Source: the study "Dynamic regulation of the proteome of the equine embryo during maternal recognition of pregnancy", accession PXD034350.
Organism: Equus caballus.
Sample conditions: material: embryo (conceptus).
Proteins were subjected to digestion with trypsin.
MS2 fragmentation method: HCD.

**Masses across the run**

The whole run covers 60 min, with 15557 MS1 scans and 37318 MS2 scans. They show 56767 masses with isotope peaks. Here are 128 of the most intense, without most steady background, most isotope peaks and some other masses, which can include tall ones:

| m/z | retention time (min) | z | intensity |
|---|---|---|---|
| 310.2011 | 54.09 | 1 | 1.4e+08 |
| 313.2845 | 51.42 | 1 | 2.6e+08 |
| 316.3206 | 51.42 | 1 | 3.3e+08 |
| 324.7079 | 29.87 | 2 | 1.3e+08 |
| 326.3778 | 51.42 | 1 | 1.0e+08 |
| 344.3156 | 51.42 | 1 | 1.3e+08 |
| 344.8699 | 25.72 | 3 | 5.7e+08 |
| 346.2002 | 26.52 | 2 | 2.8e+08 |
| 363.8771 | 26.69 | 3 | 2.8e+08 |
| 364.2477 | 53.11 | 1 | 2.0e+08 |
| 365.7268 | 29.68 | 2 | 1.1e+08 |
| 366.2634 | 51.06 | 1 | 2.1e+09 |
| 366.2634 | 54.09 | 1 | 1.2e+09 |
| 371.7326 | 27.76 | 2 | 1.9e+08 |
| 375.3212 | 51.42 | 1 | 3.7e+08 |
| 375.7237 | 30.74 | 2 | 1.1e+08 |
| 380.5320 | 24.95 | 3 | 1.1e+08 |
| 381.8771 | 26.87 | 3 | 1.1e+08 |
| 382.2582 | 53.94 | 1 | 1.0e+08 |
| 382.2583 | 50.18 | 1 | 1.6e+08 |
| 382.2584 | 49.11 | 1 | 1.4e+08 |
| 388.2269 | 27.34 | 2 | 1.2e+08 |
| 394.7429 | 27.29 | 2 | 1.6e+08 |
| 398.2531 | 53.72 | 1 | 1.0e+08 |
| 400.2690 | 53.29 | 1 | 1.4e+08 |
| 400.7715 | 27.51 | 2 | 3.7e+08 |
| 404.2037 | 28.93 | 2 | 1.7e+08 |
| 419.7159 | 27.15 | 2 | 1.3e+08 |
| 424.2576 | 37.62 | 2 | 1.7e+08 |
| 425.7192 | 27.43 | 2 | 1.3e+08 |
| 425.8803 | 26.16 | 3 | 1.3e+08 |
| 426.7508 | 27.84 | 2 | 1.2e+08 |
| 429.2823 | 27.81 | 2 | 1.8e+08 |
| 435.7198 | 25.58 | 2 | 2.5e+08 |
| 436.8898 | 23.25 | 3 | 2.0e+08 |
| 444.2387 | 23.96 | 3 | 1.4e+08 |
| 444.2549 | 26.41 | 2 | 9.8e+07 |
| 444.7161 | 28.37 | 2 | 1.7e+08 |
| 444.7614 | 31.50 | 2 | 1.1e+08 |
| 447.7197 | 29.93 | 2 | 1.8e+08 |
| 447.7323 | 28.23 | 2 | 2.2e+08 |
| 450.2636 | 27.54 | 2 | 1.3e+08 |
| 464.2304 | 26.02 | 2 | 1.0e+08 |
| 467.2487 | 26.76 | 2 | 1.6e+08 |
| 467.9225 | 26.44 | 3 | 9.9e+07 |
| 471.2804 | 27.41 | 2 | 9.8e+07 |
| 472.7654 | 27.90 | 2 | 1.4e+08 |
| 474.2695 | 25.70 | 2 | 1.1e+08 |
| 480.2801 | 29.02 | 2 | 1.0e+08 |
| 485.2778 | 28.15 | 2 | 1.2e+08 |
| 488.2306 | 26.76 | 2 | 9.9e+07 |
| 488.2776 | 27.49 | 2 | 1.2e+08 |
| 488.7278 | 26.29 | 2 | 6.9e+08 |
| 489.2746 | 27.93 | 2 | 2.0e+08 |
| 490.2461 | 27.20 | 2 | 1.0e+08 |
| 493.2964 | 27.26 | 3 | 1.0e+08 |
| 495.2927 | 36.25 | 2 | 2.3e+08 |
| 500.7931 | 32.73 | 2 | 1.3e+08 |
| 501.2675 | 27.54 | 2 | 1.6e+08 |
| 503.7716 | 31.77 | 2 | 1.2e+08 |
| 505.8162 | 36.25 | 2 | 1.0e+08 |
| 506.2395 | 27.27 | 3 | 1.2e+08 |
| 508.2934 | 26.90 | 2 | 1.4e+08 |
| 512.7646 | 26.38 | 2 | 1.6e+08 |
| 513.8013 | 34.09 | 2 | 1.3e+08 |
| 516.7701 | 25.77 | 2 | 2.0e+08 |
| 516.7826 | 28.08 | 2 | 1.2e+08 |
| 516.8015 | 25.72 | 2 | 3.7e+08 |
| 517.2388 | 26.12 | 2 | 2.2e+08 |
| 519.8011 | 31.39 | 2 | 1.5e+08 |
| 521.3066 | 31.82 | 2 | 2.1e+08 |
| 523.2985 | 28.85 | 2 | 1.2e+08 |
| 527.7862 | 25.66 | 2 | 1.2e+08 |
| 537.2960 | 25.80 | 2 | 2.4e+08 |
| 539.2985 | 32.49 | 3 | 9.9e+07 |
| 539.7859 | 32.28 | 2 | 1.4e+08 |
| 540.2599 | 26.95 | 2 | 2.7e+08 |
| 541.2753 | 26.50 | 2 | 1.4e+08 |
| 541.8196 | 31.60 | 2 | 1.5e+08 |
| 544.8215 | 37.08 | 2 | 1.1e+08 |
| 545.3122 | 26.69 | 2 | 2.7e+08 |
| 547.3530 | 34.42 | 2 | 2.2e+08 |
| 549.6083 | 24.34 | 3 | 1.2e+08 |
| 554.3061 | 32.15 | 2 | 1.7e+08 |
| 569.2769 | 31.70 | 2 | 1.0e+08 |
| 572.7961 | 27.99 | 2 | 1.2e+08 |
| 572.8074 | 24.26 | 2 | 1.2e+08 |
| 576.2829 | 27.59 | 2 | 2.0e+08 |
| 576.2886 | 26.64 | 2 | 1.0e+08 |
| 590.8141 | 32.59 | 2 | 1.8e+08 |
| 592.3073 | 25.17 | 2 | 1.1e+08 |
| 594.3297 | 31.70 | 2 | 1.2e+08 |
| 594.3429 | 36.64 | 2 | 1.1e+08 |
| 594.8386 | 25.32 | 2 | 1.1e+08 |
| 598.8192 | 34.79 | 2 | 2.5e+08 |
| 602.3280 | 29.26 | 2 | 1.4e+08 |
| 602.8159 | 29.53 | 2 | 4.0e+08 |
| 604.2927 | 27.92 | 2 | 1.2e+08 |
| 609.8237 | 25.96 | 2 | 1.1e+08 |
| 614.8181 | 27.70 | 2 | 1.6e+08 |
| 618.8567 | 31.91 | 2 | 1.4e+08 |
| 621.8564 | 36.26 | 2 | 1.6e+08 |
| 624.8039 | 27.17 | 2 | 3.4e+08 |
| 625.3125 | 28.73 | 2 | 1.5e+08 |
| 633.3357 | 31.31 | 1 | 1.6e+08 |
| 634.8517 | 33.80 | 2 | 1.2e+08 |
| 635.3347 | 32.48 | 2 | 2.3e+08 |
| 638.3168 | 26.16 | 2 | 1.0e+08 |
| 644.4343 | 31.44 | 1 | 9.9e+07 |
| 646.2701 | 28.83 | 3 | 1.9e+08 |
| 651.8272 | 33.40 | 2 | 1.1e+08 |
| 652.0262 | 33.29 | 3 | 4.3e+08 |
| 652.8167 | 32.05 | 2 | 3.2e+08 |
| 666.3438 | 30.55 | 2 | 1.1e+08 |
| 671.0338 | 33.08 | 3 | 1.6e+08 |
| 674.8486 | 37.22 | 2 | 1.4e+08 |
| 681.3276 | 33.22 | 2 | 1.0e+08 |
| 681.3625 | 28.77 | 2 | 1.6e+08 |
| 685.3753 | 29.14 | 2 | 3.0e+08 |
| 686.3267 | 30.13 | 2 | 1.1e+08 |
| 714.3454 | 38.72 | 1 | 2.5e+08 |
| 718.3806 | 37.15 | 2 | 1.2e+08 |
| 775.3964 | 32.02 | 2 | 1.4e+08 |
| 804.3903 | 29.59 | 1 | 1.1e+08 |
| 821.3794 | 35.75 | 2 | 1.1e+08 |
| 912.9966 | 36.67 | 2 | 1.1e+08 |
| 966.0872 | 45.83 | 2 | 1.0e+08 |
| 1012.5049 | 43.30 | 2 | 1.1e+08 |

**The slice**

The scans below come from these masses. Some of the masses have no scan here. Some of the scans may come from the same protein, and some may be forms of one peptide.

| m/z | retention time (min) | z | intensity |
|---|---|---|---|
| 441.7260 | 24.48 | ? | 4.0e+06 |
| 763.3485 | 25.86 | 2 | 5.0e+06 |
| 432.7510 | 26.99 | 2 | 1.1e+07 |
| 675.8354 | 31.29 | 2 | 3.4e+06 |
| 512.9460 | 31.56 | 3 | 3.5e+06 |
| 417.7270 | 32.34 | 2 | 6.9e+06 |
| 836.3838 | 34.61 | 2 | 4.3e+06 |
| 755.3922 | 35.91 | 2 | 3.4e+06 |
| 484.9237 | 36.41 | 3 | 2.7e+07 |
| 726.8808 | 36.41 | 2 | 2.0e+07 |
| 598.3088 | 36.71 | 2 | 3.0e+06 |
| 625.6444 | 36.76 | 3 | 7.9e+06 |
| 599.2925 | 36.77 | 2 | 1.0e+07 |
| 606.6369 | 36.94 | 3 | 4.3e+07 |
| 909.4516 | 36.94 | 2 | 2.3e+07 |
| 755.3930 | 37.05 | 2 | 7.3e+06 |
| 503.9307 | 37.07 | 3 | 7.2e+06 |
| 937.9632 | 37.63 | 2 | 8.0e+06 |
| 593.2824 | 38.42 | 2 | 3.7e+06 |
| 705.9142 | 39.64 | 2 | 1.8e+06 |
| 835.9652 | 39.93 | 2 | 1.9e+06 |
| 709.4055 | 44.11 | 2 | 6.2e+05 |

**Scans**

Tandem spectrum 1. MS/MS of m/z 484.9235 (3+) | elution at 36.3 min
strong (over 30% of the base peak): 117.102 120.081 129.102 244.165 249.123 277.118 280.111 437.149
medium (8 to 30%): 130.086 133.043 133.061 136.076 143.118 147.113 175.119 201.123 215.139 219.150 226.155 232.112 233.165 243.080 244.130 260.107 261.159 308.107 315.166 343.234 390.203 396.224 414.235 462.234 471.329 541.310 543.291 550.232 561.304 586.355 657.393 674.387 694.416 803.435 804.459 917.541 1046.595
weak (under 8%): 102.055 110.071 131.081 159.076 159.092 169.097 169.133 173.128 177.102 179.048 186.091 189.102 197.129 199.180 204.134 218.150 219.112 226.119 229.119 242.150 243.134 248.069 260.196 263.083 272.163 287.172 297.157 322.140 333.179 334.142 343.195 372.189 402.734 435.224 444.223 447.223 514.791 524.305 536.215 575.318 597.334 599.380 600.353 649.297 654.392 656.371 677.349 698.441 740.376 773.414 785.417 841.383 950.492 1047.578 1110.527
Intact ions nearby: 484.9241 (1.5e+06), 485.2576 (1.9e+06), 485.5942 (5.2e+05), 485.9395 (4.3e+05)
Annotated peaks:
- F immonium, 120.081
- y2, 244.165
- y1-H2O, 129.102
- int C(cam)FE, 437.149
- y1, 147.113
- y6, 657.393
- b2, 260.107
- int ADKV, 414.235
- y2-H2O, 226.155
- y7, 804.459
- y1-NH3, 130.086
- int FEL, 390.203
- int FADK, 462.234
- y8, 917.541
- C(cam) immonium, 133.043
- a2, 232.112
- y5, 586.355
- int C(cam)FEL, 550.232
- int ADK, 315.166
- y3, 343.234
- y4, 471.329
- y9, 1046.595
- int FAD, 334.142
- y7 2+, 402.734
- b4, 536.215
- int LFAD, 447.223
- E immonium, 102.055
- int DKV, 343.195
- y9-H2O 2+, 514.791
- y10 2+, 597.334
- int FEL-H2O, 372.189
- y11 2+, 677.349
- b5, 649.297
- b9, 1110.527
Candidate sequences: {"VC(cam)FELFADKVPK": "99%"}
Protein: Peptidyl-prolyl cis-trans isomerase (PPIA, F6X6A6)

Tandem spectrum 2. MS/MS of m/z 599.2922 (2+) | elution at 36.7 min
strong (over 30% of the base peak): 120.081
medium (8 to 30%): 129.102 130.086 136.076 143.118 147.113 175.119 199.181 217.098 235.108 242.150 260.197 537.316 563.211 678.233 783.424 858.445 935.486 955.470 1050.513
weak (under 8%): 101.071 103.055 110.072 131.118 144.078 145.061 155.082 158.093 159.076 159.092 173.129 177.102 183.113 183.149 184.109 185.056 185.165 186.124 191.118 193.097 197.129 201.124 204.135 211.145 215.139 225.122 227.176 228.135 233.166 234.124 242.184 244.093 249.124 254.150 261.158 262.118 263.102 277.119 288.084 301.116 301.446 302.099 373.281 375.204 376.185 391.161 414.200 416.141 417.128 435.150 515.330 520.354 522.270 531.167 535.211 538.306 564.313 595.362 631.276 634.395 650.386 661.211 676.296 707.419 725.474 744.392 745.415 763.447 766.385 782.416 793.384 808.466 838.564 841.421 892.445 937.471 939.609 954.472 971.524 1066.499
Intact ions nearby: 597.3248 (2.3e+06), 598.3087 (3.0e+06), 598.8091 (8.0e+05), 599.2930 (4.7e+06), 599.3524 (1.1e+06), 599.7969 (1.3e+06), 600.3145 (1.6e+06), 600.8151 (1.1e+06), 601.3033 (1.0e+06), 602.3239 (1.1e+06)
Annotated peaks:
- F immonium, 120.081
- y1, 147.113
- y1-H2O, 129.102
- a2, 235.108
- y2, 260.197
- y7, 935.486
- y8, 1050.513
- y1-NH3, 130.086
- b5, 678.233
- int D(cam)ENF, 563.211
- b2, 263.102
- int D(cam)EN, 416.141
- y5, 634.395
- y3, 373.281
- y6, 763.447
- y4, 520.354
- int NFI, 375.204
- y2-H2O, 242.184
- int DD(cam)EN, 531.167
- b3, 435.150
- int DD(cam)E, 417.128
- int ENF, 391.161
- y6-H2O, 745.415
- b5-NH3, 661.211
Candidate sequences: {"FDD(cam)ENFILK": "90%"}
Protein: Peptidyl-prolyl cis-trans isomerase (PPIA, F6X6A6)

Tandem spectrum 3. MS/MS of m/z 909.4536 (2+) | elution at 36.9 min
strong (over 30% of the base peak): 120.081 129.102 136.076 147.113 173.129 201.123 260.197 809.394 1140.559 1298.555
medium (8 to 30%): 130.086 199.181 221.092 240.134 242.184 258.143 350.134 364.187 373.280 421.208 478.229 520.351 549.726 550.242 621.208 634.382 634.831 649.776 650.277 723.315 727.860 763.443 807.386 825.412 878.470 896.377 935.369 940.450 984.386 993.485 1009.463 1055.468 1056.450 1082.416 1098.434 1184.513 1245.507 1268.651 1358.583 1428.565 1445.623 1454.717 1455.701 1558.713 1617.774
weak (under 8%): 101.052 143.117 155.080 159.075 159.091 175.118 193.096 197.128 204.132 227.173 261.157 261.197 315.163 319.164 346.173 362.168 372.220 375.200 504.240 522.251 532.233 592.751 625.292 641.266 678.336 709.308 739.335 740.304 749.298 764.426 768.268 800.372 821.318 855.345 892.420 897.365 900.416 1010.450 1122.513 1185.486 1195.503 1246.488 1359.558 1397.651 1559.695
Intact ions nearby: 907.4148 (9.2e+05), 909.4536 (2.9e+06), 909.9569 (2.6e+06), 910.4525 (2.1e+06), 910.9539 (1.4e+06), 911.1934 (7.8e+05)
Relative to scan 2, the neutral mass is about 620.32 Da heavier. The peaks in common include that scan's y1, y2, y3, y4 and y6. Shifted by that mass: scan 2's b3 to 1055.468 (b9 here), b5 to 1298.555 (b11 here).
Annotated peaks:
- a2, 173.129
- y1-H2O, 129.102
- y2, 260.197
- F immonium, 120.081
- Y immonium, 136.076
- y9, 1140.559
- y1, 147.113
- b2, 201.123
- b11, 1298.555
- y13 2+, 809.394
- y8, 993.485
- int YGE, 350.134
- y1-NH3, 130.086
- y10, 1268.651
- y3, 373.280
- b12, 1445.623
- int EK-H2O, 240.134
- y6, 763.443
- y12 2+, 727.860
- y7, 878.470
- b10, 1184.513
- y12, 1454.717
- int YG, 221.092
- y10 2+, 634.831
- b9, 1055.468
- int IL-CO, 199.181
- b7, 825.412
- y13, 1617.774
- b12 2+, 723.315
- b3, 364.187
- b11 2+ iso1, 650.277
- b8, 940.450
- y4, 520.351
- b4, 421.208
- b11 2+, 649.776
- int YGEK, 478.229
- b13, 1558.713
- int EK, 258.143
- int IL, 227.173
- int YG-CO, 193.096
- int NFI, 375.200
- b5-H2O, 532.233
- b3-H2O, 346.173
- b10 2+, 592.751
- b11-NH3 2+, 641.266
Candidate sequences: {"SIYGEKFDDENFILK": "99%"}
Protein: Peptidyl-prolyl cis-trans isomerase (PPIA, F6X6A6)

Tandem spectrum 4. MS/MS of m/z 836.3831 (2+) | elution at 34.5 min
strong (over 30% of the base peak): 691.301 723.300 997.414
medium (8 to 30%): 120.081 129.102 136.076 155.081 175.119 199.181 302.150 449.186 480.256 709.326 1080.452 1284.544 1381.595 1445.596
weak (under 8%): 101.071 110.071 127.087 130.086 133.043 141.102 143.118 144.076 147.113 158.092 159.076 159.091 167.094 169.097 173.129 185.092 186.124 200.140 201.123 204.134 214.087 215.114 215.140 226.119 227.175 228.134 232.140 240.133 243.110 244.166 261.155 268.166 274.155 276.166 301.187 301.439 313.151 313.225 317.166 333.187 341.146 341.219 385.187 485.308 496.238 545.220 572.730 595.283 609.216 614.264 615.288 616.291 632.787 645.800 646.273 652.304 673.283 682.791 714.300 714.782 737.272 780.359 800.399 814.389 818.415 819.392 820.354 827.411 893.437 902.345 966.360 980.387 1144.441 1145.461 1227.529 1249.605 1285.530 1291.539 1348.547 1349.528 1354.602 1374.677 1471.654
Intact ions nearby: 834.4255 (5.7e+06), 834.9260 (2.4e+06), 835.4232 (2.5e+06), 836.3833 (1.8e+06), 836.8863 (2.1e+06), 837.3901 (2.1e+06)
Annotated peaks: no ion series assigned
Candidate sequences: not identified

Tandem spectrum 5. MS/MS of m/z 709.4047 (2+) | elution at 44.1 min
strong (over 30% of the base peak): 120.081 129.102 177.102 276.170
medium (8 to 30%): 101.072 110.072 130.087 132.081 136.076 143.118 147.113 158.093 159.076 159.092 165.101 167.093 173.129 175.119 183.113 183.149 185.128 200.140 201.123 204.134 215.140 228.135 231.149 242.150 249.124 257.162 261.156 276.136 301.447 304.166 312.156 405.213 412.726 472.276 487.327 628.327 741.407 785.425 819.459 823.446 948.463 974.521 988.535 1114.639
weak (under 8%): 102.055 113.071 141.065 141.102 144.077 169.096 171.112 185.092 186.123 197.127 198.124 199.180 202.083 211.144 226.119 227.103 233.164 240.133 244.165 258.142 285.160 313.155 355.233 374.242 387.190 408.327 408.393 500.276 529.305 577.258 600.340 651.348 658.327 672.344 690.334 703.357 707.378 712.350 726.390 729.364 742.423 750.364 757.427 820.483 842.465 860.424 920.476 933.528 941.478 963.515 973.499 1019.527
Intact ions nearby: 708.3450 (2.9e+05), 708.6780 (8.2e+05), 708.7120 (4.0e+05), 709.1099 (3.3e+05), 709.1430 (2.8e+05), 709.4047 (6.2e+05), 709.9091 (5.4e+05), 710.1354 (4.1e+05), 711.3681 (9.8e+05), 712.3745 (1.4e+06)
Annotated peaks:
- F immonium, 120.081
- a1, 177.102
- a2, 276.170
- y1-H2O, 129.102
- y10, 1114.639
- y2, 261.156
- y1, 147.113
- b2, 304.166
- b3, 405.213
- y1-NH3, 130.087
- Q immonium, 101.072
- b7-H2O, 785.425
- y4, 487.327
- b6-H2O, 672.344
- y3, 374.242
- b5, 577.258
- int TGDI, 387.190
- int IIQ, 355.233
- b6, 690.334
Candidate sequences: {"(cam)-FVTGDIIQIINK": "70%", "something unlisted": "30%"}
Protein: 55 kDa erythrocyte membrane protein (MPP1, F6ZHK3), if the peptide is right

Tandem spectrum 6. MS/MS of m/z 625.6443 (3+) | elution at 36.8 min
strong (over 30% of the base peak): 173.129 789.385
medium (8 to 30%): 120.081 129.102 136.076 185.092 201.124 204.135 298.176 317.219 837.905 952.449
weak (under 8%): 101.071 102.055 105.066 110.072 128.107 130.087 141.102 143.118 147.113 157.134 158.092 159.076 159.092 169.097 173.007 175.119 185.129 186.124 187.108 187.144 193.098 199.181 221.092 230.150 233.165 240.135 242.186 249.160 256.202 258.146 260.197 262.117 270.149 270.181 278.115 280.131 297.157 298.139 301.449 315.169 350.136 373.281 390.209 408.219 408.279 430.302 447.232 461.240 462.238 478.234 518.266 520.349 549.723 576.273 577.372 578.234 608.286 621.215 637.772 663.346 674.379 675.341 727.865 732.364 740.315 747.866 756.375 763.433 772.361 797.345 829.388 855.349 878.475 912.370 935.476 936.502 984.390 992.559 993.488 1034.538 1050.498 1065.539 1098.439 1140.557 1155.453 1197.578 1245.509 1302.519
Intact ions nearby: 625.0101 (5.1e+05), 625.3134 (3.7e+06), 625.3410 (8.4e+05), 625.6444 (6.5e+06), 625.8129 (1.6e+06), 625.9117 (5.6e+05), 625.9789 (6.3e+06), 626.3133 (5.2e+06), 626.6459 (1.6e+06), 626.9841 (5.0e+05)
Annotated peaks:
- a2, 173.129
- Y immonium, 136.076
- y1-H2O, 129.102
- F immonium, 120.081
- b2, 201.124
- y13 2+, 837.905
- y2, 260.197
- y9, 1197.578
- y12 2+, 756.375
- y1, 147.113
- int YG, 221.092
- int EK-H2O, 240.135
- y1-NH3, 130.087
- y10 2+, 663.346
- y2-H2O, 242.186
- int YGE, 350.136
- int EK-CO, 230.150
- int GEKF, 462.238
- y7, 935.476
- y6, 763.433
- E immonium, 102.055
- int EK, 258.146
- y3, 373.281
- int GEK-H2O, 297.157
- int YG-CO, 193.098
- y13-NH3 2+, 829.388
- int GEK, 315.169
- y3 2+, 187.144
- y4, 520.349
- y12-NH3 2+, 747.866
- y11 2+, 727.865
- int NF, 262.117
Candidate sequences: {"SIYGEKFDD(cam)ENFILK": "30%", "SIYGEKFD(cam)DENFILK": "20%", "SIYGEK(cam)FDDENFILK": "10%", "SIYGE(cam)KFDDENFILK": "5%", "something unlisted": "35%"}
The peaks do not settle the modification site.
Protein: Peptidyl-prolyl cis-trans isomerase (PPIA, F6X6A6), if the peptide is right

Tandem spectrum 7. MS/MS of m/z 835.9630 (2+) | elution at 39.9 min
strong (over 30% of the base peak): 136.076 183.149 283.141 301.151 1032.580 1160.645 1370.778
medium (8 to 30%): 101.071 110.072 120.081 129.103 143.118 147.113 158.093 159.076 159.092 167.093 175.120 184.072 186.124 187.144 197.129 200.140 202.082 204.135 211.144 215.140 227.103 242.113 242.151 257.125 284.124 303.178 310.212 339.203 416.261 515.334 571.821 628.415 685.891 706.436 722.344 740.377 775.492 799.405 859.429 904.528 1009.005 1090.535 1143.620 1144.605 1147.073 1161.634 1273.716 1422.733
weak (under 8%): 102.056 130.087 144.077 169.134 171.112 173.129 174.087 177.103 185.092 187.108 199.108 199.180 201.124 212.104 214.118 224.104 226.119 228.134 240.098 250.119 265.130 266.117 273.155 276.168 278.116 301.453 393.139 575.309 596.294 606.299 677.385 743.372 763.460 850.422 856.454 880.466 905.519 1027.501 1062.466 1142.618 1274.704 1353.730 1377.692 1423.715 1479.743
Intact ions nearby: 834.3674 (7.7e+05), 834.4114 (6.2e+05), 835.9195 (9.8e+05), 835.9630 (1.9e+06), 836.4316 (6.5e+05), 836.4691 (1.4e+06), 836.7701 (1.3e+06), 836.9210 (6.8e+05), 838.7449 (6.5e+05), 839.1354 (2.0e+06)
Annotated peaks:
- y11, 1370.778
- y9, 1160.645
- int PI-CO, 183.149
- y8, 1032.580
- b3-H2O, 283.141
- b3, 301.151
- y1, 175.120
- F immonium, 120.081
- y11 2+, 685.891
- b2, 202.082
- int PI, 211.144
- y7, 904.528
- int PIQ, 339.203
- y3, 416.261
- y6, 775.492
- y9-NH3, 1143.620
- y4, 515.334
- int QQ, 257.125
- int VPI, 310.212
- y9-H2O 2+, 571.821
- y1-NH3, 158.093
- int VP, 197.129
- b3-NH3, 284.124
- y2, 303.178
- y10, 1273.716
- Q immonium, 101.071
- y5, 628.415
- int IQ, 242.151
- b2-H2O, 184.072
- y9-H2O, 1142.618
- y11-NH3 2+, 677.385
- a2, 174.087
- int VP-CO, 169.134
- int PIQQEF, 743.372
- int SV, 187.108
- E immonium, 102.056
- a3, 273.155
Candidate sequences: {"NSVPIQQEFLVLQR": "99%"}
Protein: Interleukin-17A (IL17F, A0A9L0TCW5)

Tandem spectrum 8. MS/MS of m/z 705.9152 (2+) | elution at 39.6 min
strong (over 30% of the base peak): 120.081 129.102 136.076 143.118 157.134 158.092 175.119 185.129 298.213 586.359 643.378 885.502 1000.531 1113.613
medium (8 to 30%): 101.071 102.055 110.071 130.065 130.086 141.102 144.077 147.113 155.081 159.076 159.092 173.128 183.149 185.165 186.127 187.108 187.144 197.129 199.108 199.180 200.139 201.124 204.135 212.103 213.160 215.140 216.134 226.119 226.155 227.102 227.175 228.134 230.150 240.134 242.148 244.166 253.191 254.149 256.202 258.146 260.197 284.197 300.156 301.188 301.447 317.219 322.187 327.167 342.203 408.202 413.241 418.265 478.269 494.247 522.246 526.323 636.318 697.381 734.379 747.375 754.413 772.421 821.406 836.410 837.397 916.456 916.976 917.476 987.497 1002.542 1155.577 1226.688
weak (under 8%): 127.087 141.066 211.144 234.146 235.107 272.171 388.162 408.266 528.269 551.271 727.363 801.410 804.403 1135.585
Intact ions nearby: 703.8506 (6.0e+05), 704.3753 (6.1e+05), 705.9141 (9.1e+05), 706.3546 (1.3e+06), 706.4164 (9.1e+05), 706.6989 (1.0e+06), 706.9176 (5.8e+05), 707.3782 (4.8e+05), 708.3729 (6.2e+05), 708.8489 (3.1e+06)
Annotated peaks:
- b2, 185.129
- y8, 1000.531
- y1-H2O, 129.102
- y9, 1113.613
- y5, 586.359
- b3, 298.213
- a2, 157.134
- y7, 885.502
- y1, 147.113
- y6, 772.421
- int ILD, 342.203
- y1-NH3, 130.086
- Q immonium, 101.071
- int AILD, 413.241
- int PQT, 327.167
- y10, 1226.688
- y6-H2O, 754.413
- b5, 526.323
- y2, 260.197
- int LDIE(cam), 528.269
Candidate sequences: {"IAILDIE(cam)PQTLK": "25%", "something unlisted": "75%"}
Protein: 55 kDa erythrocyte membrane protein (MPP1, F6ZHK3), if the peptide is right

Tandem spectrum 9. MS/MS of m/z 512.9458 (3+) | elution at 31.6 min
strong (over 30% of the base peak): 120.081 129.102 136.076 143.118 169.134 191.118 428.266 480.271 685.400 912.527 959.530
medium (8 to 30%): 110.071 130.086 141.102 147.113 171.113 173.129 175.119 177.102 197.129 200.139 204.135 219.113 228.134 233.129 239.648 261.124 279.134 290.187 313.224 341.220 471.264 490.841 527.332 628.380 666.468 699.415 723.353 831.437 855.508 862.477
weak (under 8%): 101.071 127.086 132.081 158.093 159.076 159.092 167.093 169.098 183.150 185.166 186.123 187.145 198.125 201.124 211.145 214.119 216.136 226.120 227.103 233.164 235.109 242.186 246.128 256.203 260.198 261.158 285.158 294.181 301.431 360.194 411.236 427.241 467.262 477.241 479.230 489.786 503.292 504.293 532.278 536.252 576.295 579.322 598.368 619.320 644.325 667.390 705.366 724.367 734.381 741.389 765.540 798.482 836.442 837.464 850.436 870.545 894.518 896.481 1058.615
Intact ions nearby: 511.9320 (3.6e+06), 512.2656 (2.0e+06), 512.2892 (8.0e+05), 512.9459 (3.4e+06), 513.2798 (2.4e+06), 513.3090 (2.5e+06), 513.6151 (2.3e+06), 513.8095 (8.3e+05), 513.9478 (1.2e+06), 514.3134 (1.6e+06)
Annotated peaks:
- F immonium, 120.081
- Y immonium, 136.076
- y8, 959.530
- y1-H2O, 129.102
- y8 2+, 480.271
- a2, 191.118
- y6, 699.415
- b2, 219.113
- y7, 862.477
- y3 2+, 171.113
- y1, 147.113
- y8-H2O 2+, 471.264
- y1-NH3, 130.086
- y3, 341.220
- int PYTTR, 619.320
- y5, 598.368
- b4, 479.230
- int PVP, 294.181
- int YPV, 360.194
Candidate sequences: {"FAYPVPYTTRPPK": "99%"}
Protein: 55 kDa erythrocyte membrane protein (MPP1, F6ZHK3)

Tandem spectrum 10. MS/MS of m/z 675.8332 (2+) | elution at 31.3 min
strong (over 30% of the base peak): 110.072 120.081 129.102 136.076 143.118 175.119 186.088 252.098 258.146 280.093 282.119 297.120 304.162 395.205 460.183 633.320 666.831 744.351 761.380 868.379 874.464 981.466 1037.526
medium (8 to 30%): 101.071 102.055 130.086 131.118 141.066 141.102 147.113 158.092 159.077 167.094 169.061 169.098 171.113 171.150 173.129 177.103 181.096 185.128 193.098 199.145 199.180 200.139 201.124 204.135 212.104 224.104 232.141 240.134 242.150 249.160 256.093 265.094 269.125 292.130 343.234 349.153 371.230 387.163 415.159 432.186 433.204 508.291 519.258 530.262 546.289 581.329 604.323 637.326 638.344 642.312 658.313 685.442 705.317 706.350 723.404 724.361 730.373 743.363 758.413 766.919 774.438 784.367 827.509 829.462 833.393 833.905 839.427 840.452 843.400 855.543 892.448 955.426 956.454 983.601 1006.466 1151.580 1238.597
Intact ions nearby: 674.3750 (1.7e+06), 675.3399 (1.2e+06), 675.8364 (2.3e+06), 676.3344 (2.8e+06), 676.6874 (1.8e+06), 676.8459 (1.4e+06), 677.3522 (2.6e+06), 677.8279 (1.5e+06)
Annotated peaks:
- Y immonium, 136.076
- b2-NH3, 297.120
- y7, 874.464
- y5, 633.320
- y1, 175.119
- y6, 761.380
- y8, 1037.526
- precursor-H2O 2+, 666.831
- y2, 304.162
- b1, 186.088
- y6-NH3, 744.351
- b3-NH3, 460.183
- Q immonium, 101.071
- y3, 433.204
- y4, 546.289
- a1, 158.092
- y6-H2O, 743.363
- E immonium, 102.055
Candidate sequences: {"(cam)-QQYLQSIEER": "85%", "something unlisted": "15%"}
Protein: Succinate dehydrogenase [ubiquinone] iron-sulfur subunit, mitochondrial (SDHB, A0A9L0SBP9)

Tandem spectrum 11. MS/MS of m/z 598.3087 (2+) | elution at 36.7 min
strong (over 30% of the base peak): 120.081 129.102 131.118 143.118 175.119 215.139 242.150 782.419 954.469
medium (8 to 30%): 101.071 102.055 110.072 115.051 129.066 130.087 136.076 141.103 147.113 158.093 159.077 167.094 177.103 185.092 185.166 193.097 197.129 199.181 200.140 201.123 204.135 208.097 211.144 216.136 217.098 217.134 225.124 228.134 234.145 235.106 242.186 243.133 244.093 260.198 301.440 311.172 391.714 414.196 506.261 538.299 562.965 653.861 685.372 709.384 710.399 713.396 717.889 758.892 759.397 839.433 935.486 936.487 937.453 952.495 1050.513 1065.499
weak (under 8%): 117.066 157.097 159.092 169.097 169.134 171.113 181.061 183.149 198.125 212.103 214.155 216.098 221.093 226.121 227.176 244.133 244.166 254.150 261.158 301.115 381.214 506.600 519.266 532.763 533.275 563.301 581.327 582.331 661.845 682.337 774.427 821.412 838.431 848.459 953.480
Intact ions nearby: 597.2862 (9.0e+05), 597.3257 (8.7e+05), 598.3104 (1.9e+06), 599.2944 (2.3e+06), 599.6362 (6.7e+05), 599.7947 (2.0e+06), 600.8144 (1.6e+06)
Annotated peaks:
- F immonium, 120.081
- y7, 954.469
- y6, 782.419
- b2, 242.150
- y1, 175.119
- Y immonium, 136.076
- b2-NH3, 225.124
- Q immonium, 101.071
- b3, 414.196
- y4, 538.299
- y5, 685.372
- y8-NH3, 1065.499
- y6 2+, 391.714
- y1-NH3, 158.093
- a2, 214.155
- y8-H2O 2+, 532.763
Candidate sequences: {"LQD(cam)PFSLYR": "90%"}
Protein: Succinate dehydrogenase [ubiquinone] iron-sulfur subunit, mitochondrial (SDHB, A0A9L0SBP9)

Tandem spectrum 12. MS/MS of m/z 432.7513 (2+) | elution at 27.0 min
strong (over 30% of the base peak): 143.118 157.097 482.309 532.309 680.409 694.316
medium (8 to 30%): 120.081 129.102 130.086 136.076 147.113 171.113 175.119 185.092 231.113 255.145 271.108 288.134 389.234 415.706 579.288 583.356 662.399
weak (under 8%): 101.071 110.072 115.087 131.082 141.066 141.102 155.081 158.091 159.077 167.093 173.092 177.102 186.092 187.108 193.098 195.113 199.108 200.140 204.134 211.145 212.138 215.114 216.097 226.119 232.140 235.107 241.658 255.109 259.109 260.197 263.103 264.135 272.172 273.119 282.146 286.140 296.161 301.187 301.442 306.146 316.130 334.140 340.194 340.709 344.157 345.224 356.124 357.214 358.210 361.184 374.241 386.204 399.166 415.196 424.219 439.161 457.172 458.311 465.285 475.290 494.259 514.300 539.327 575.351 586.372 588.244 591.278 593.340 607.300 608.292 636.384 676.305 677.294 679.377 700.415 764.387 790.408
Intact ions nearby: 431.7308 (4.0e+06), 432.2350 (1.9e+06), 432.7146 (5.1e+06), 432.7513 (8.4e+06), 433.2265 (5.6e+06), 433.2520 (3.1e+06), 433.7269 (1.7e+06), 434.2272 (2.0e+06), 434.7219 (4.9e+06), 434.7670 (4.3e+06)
Annotated peaks:
- y6, 680.409
- a2, 157.097
- y4, 482.309
- b2, 185.092
- y7 2+, 389.234
- y6-H2O, 662.399
- y5, 583.356
- y2-NH3, 255.145
- y1, 175.119
- y2, 272.172
- y6 2+, 340.709
- y4 2+, 241.658
- b3-H2O, 264.135
- b3, 282.146
- y4-NH3, 465.285
- y1-NH3, 158.091
- int PPT, 296.161
Candidate sequences: {"SPPTPLPR": "99%"}
Protein: V-type proton ATPase subunit a (ATP6V0A4, A0A9L0TBZ7)

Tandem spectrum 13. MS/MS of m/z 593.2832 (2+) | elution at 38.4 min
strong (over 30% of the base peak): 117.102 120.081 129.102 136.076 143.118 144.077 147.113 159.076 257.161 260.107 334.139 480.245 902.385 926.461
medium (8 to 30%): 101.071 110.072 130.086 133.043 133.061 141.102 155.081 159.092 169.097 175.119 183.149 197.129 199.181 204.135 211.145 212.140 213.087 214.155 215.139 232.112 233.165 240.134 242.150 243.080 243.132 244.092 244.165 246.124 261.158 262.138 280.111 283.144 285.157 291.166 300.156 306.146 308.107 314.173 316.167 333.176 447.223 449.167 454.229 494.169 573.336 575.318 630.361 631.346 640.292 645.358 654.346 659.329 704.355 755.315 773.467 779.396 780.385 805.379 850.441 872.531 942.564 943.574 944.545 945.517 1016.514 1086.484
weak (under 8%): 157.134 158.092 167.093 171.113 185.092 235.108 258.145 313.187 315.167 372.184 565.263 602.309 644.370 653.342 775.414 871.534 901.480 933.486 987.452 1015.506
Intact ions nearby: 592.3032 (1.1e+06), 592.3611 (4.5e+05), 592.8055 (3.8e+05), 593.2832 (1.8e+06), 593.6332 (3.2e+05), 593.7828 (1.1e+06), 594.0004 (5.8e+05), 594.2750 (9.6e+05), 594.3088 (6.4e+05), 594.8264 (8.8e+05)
Against scan 1, the neutral mass is about 267.20 Da lighter. Shared peaks include that scan's b2 and y1. Moved by the same mass: that scan's y9 to 779.396 (y6 here).
Annotated peaks:
- F immonium, 120.081
- y1-H2O, 129.102
- y7, 926.461
- int FAD, 334.139
- y4, 480.245
- y1, 147.113
- b2, 260.107
- int FE(cam)L, 447.223
- y6, 779.396
- y3, 333.176
- int C(cam)FE(cam), 494.169
- y2, 262.138
- y1-NH3, 130.086
- y8, 1086.484
- a2, 232.112
- C(cam) immonium, 133.043
- y5-H2O, 575.318
- y3-H2O, 315.167
Candidate sequences: {"VC(cam)FE(cam)LFADK": "75%", "something unlisted": "25%"}
Protein: Peptidyl-prolyl cis-trans isomerase (PPIA, F6X6A6), if the peptide is right

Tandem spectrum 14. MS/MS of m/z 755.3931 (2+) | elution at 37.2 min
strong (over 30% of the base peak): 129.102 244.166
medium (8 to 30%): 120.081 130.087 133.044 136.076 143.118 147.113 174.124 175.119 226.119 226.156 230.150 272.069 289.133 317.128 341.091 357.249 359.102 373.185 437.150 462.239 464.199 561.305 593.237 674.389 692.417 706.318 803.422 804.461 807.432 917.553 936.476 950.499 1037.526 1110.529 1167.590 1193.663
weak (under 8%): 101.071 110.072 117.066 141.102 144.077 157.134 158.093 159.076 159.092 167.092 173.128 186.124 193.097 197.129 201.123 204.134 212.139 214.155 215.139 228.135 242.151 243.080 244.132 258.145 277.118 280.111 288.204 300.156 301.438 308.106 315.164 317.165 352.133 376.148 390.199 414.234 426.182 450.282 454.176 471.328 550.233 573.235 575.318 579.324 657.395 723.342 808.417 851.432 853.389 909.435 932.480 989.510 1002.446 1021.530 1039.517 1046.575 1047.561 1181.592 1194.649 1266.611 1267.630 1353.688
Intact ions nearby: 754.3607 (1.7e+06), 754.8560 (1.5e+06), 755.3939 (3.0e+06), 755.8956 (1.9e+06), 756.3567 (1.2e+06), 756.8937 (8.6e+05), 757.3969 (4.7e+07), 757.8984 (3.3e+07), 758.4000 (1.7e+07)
Relative to scan 1, the neutral mass is about 57.02 Da heavier. The peaks in common include scan 1's y1, y2, y4, y6, y7, y8 and y9. Moved by the same mass: scan 1's b2 to 317.128, b4 to 593.237, b5 to 706.318.
Annotated peaks:
- a1, 129.102
- y2, 244.166
- b2, 317.128
- b4, 593.237
- a2, 289.133
- F immonium, 120.081
- y1, 147.113
- y10, 1193.663
- y7, 804.461
- b5, 706.318
- y2-H2O, 226.156
- int C(cam)FE, 437.150
- b3, 464.199
- y8, 917.553
- y1-NH3, 130.087
- C(cam) immonium, 133.044
- y11, 1353.688
- y6, 657.395
- int FEL, 390.199
- y9, 1046.575
- y4, 471.328
- int ADKV, 414.234
- int ADK, 315.164
- b10, 1266.611
- b6, 853.389
- int C(cam)FEL, 550.233
Candidate sequences: {"(cam)-VC(cam)FELFADKVPK": "90%"}
Protein: Peptidyl-prolyl cis-trans isomerase (PPIA, F6X6A6)

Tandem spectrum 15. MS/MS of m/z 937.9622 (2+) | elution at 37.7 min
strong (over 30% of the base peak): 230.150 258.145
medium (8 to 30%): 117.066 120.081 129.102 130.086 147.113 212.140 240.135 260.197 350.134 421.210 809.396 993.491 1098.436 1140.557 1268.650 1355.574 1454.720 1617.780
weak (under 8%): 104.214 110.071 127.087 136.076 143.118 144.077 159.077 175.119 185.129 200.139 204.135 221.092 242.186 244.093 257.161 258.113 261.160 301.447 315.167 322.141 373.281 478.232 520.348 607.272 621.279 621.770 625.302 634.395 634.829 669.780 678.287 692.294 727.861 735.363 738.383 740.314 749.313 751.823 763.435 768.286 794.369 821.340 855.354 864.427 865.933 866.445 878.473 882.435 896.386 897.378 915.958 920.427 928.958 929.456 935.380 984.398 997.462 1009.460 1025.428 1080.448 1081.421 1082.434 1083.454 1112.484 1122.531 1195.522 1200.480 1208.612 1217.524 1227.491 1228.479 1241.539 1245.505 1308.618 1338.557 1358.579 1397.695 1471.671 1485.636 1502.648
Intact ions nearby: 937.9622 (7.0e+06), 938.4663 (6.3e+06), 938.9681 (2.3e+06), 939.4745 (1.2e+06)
Relative to scan 3, the neutral mass is about 57.02 Da heavier. Recurring here: scan 3's y8, y9, y10, y10 2+, y12, y12 2+, y13 and y13 2+. Shifted by that mass: scan 3's b2 to 258.145, b3 to 421.210, b4 to 478.232, b7 to 882.435, b8 to 997.462.
Annotated peaks:
- a2, 230.150
- b2, 258.145
- y2, 260.197
- F immonium, 120.081
- y1-H2O, 129.102
- y1, 147.113
- y9, 1140.557
- y13 2+, 809.396
- b11, 1355.574
- y12, 1454.720
- y13, 1617.780
- a1, 117.066
- b2-H2O, 240.135
- y8, 993.491
- y10, 1268.650
- y1-NH3, 130.086
- int YGE, 350.134
- b3, 421.210
- y6, 763.435
- y7, 878.473
- y3, 373.281
- b12 2+, 751.823
- b5, 607.272
- b11 2+, 678.287
- b4, 478.232
- b9, 1112.484
- Y immonium, 136.076
- b10, 1241.539
- y2-H2O, 242.186
- b12, 1502.648
- b7, 882.435
- y5, 634.395
- y4, 520.348
- int YG, 221.092
- b8, 997.462
- y11, 1397.695
- precursor-NH3 2+, 929.456
- y14 2+, 865.933
- y10 2+, 634.829
- b11-NH3 2+, 669.780
- y12 2+, 727.861
- precursor-H2O 2+, 928.958
- b7-H2O, 864.427
- b11-NH3, 1338.557
- int EN, 244.093
- int GEK, 315.167
- int FI, 261.160
- b6, 735.363
Candidate sequences: {"(cam)-SIYGEKFDDENFILK": "75%", "something unlisted": "25%"}
Protein: Peptidyl-prolyl cis-trans isomerase (PPIA, F6X6A6), if the peptide is right

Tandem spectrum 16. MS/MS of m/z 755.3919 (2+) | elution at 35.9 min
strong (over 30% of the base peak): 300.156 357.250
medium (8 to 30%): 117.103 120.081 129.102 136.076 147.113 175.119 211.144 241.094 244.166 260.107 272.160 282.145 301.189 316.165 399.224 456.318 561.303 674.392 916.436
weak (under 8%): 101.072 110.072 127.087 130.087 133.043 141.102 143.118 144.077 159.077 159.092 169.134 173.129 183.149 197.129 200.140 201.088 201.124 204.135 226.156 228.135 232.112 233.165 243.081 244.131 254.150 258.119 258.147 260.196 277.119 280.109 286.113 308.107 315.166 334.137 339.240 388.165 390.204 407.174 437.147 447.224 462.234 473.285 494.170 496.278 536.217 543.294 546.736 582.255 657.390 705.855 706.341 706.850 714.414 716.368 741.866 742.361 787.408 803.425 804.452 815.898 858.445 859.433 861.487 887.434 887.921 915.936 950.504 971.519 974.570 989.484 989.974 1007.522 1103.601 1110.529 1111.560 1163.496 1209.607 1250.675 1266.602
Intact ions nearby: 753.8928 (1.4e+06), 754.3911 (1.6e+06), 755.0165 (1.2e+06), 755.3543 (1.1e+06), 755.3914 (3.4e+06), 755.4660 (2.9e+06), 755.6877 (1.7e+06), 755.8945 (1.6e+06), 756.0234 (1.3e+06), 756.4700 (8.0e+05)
The same precursor as scan 14. A modification may sit on another residue here, which would move the fragments between the two sites. Shared peaks include scan 14's b10, y1 and y2.
Annotated peaks:
- b2, 260.107
- y2, 244.166
- y1-H2O, 129.102
- F immonium, 120.081
- y1, 147.113
- y2-H2O, 226.156
- b3, 407.174
- y10, 1250.675
- y7, 861.487
- a2, 232.112
- y9, 1103.601
- y1-NH3, 130.087
- y9-H2O 2+, 543.294
- b10, 1266.602
- C(cam) immonium, 133.043
- y6, 714.414
- b4, 536.217
- y11 2+, 705.855
- y8, 974.570
Candidate sequences: {"VC(cam)FELFAD(cam)KVPK": "50%", "VC(cam)FELFADK(cam)VPK": "20%", "something unlisted": "30%"}
The peaks do not settle the modification site.
Protein: Peptidyl-prolyl cis-trans isomerase (PPIA, F6X6A6), if the peptide is right

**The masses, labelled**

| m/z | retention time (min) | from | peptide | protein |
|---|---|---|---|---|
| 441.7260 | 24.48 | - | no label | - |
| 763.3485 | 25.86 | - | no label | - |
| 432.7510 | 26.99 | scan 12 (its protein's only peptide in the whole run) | SPPTPLPR | ATP6V0A4 (rests on one peptide) |
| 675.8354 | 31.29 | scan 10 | (cam)-QQYLQSIEER | SDHB |
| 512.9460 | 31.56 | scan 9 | FAYPVPYTTRPPK | MPP1 |
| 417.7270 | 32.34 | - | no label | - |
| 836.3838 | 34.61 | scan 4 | no label | - |
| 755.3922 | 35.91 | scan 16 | VC(cam)FELFAD(cam)KVPK (uncertain) | PPIA, if the peptide is right |
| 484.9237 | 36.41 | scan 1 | VC(cam)FELFADKVPK | PPIA |
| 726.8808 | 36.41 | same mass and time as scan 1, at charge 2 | VC(cam)FELFADKVPK | PPIA |
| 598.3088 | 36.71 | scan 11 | LQD(cam)PFSLYR | SDHB |
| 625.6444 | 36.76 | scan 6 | SIYGEKFDD(cam)ENFILK (only a guess) | PPIA, if the peptide is right |
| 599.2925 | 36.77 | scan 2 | FDD(cam)ENFILK | PPIA |
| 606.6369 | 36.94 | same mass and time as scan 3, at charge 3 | SIYGEKFDDENFILK | PPIA |
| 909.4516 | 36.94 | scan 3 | SIYGEKFDDENFILK | PPIA |
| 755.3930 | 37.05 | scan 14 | (cam)-VC(cam)FELFADKVPK | PPIA |
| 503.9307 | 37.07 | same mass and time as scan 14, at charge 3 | (cam)-VC(cam)FELFADKVPK | PPIA |
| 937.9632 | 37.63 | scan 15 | (cam)-SIYGEKFDDENFILK (uncertain) | PPIA, if the peptide is right |
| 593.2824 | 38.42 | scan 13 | VC(cam)FE(cam)LFADK (uncertain) | PPIA, if the peptide is right |
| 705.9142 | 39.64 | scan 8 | IAILDIE(cam)PQTLK (only a guess) | MPP1, if the peptide is right |
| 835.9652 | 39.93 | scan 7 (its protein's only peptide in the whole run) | NSVPIQQEFLVLQR | IL17F (rests on one peptide) |
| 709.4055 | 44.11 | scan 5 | (cam)-FVTGDIIQIINK (uncertain) | MPP1, if the peptide is right |

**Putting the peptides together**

- Scans 1, 2, 3 and 14: 3 peptides of Peptidyl-prolyl cis-trans isomerase (PPIA, F6X6A6). These scans cover residues 20-31 and 77-91 of its 164 residues. Scans 6, 13, 15 and 16 may belong here too.
- Scans 10 and 11: 2 peptides of Succinate dehydrogenase [ubiquinone] iron-sulfur subunit, mitochondrial (SDHB, A0A9L0SBP9). These scans cover residues 168-177 and 234-242 of its 289 residues.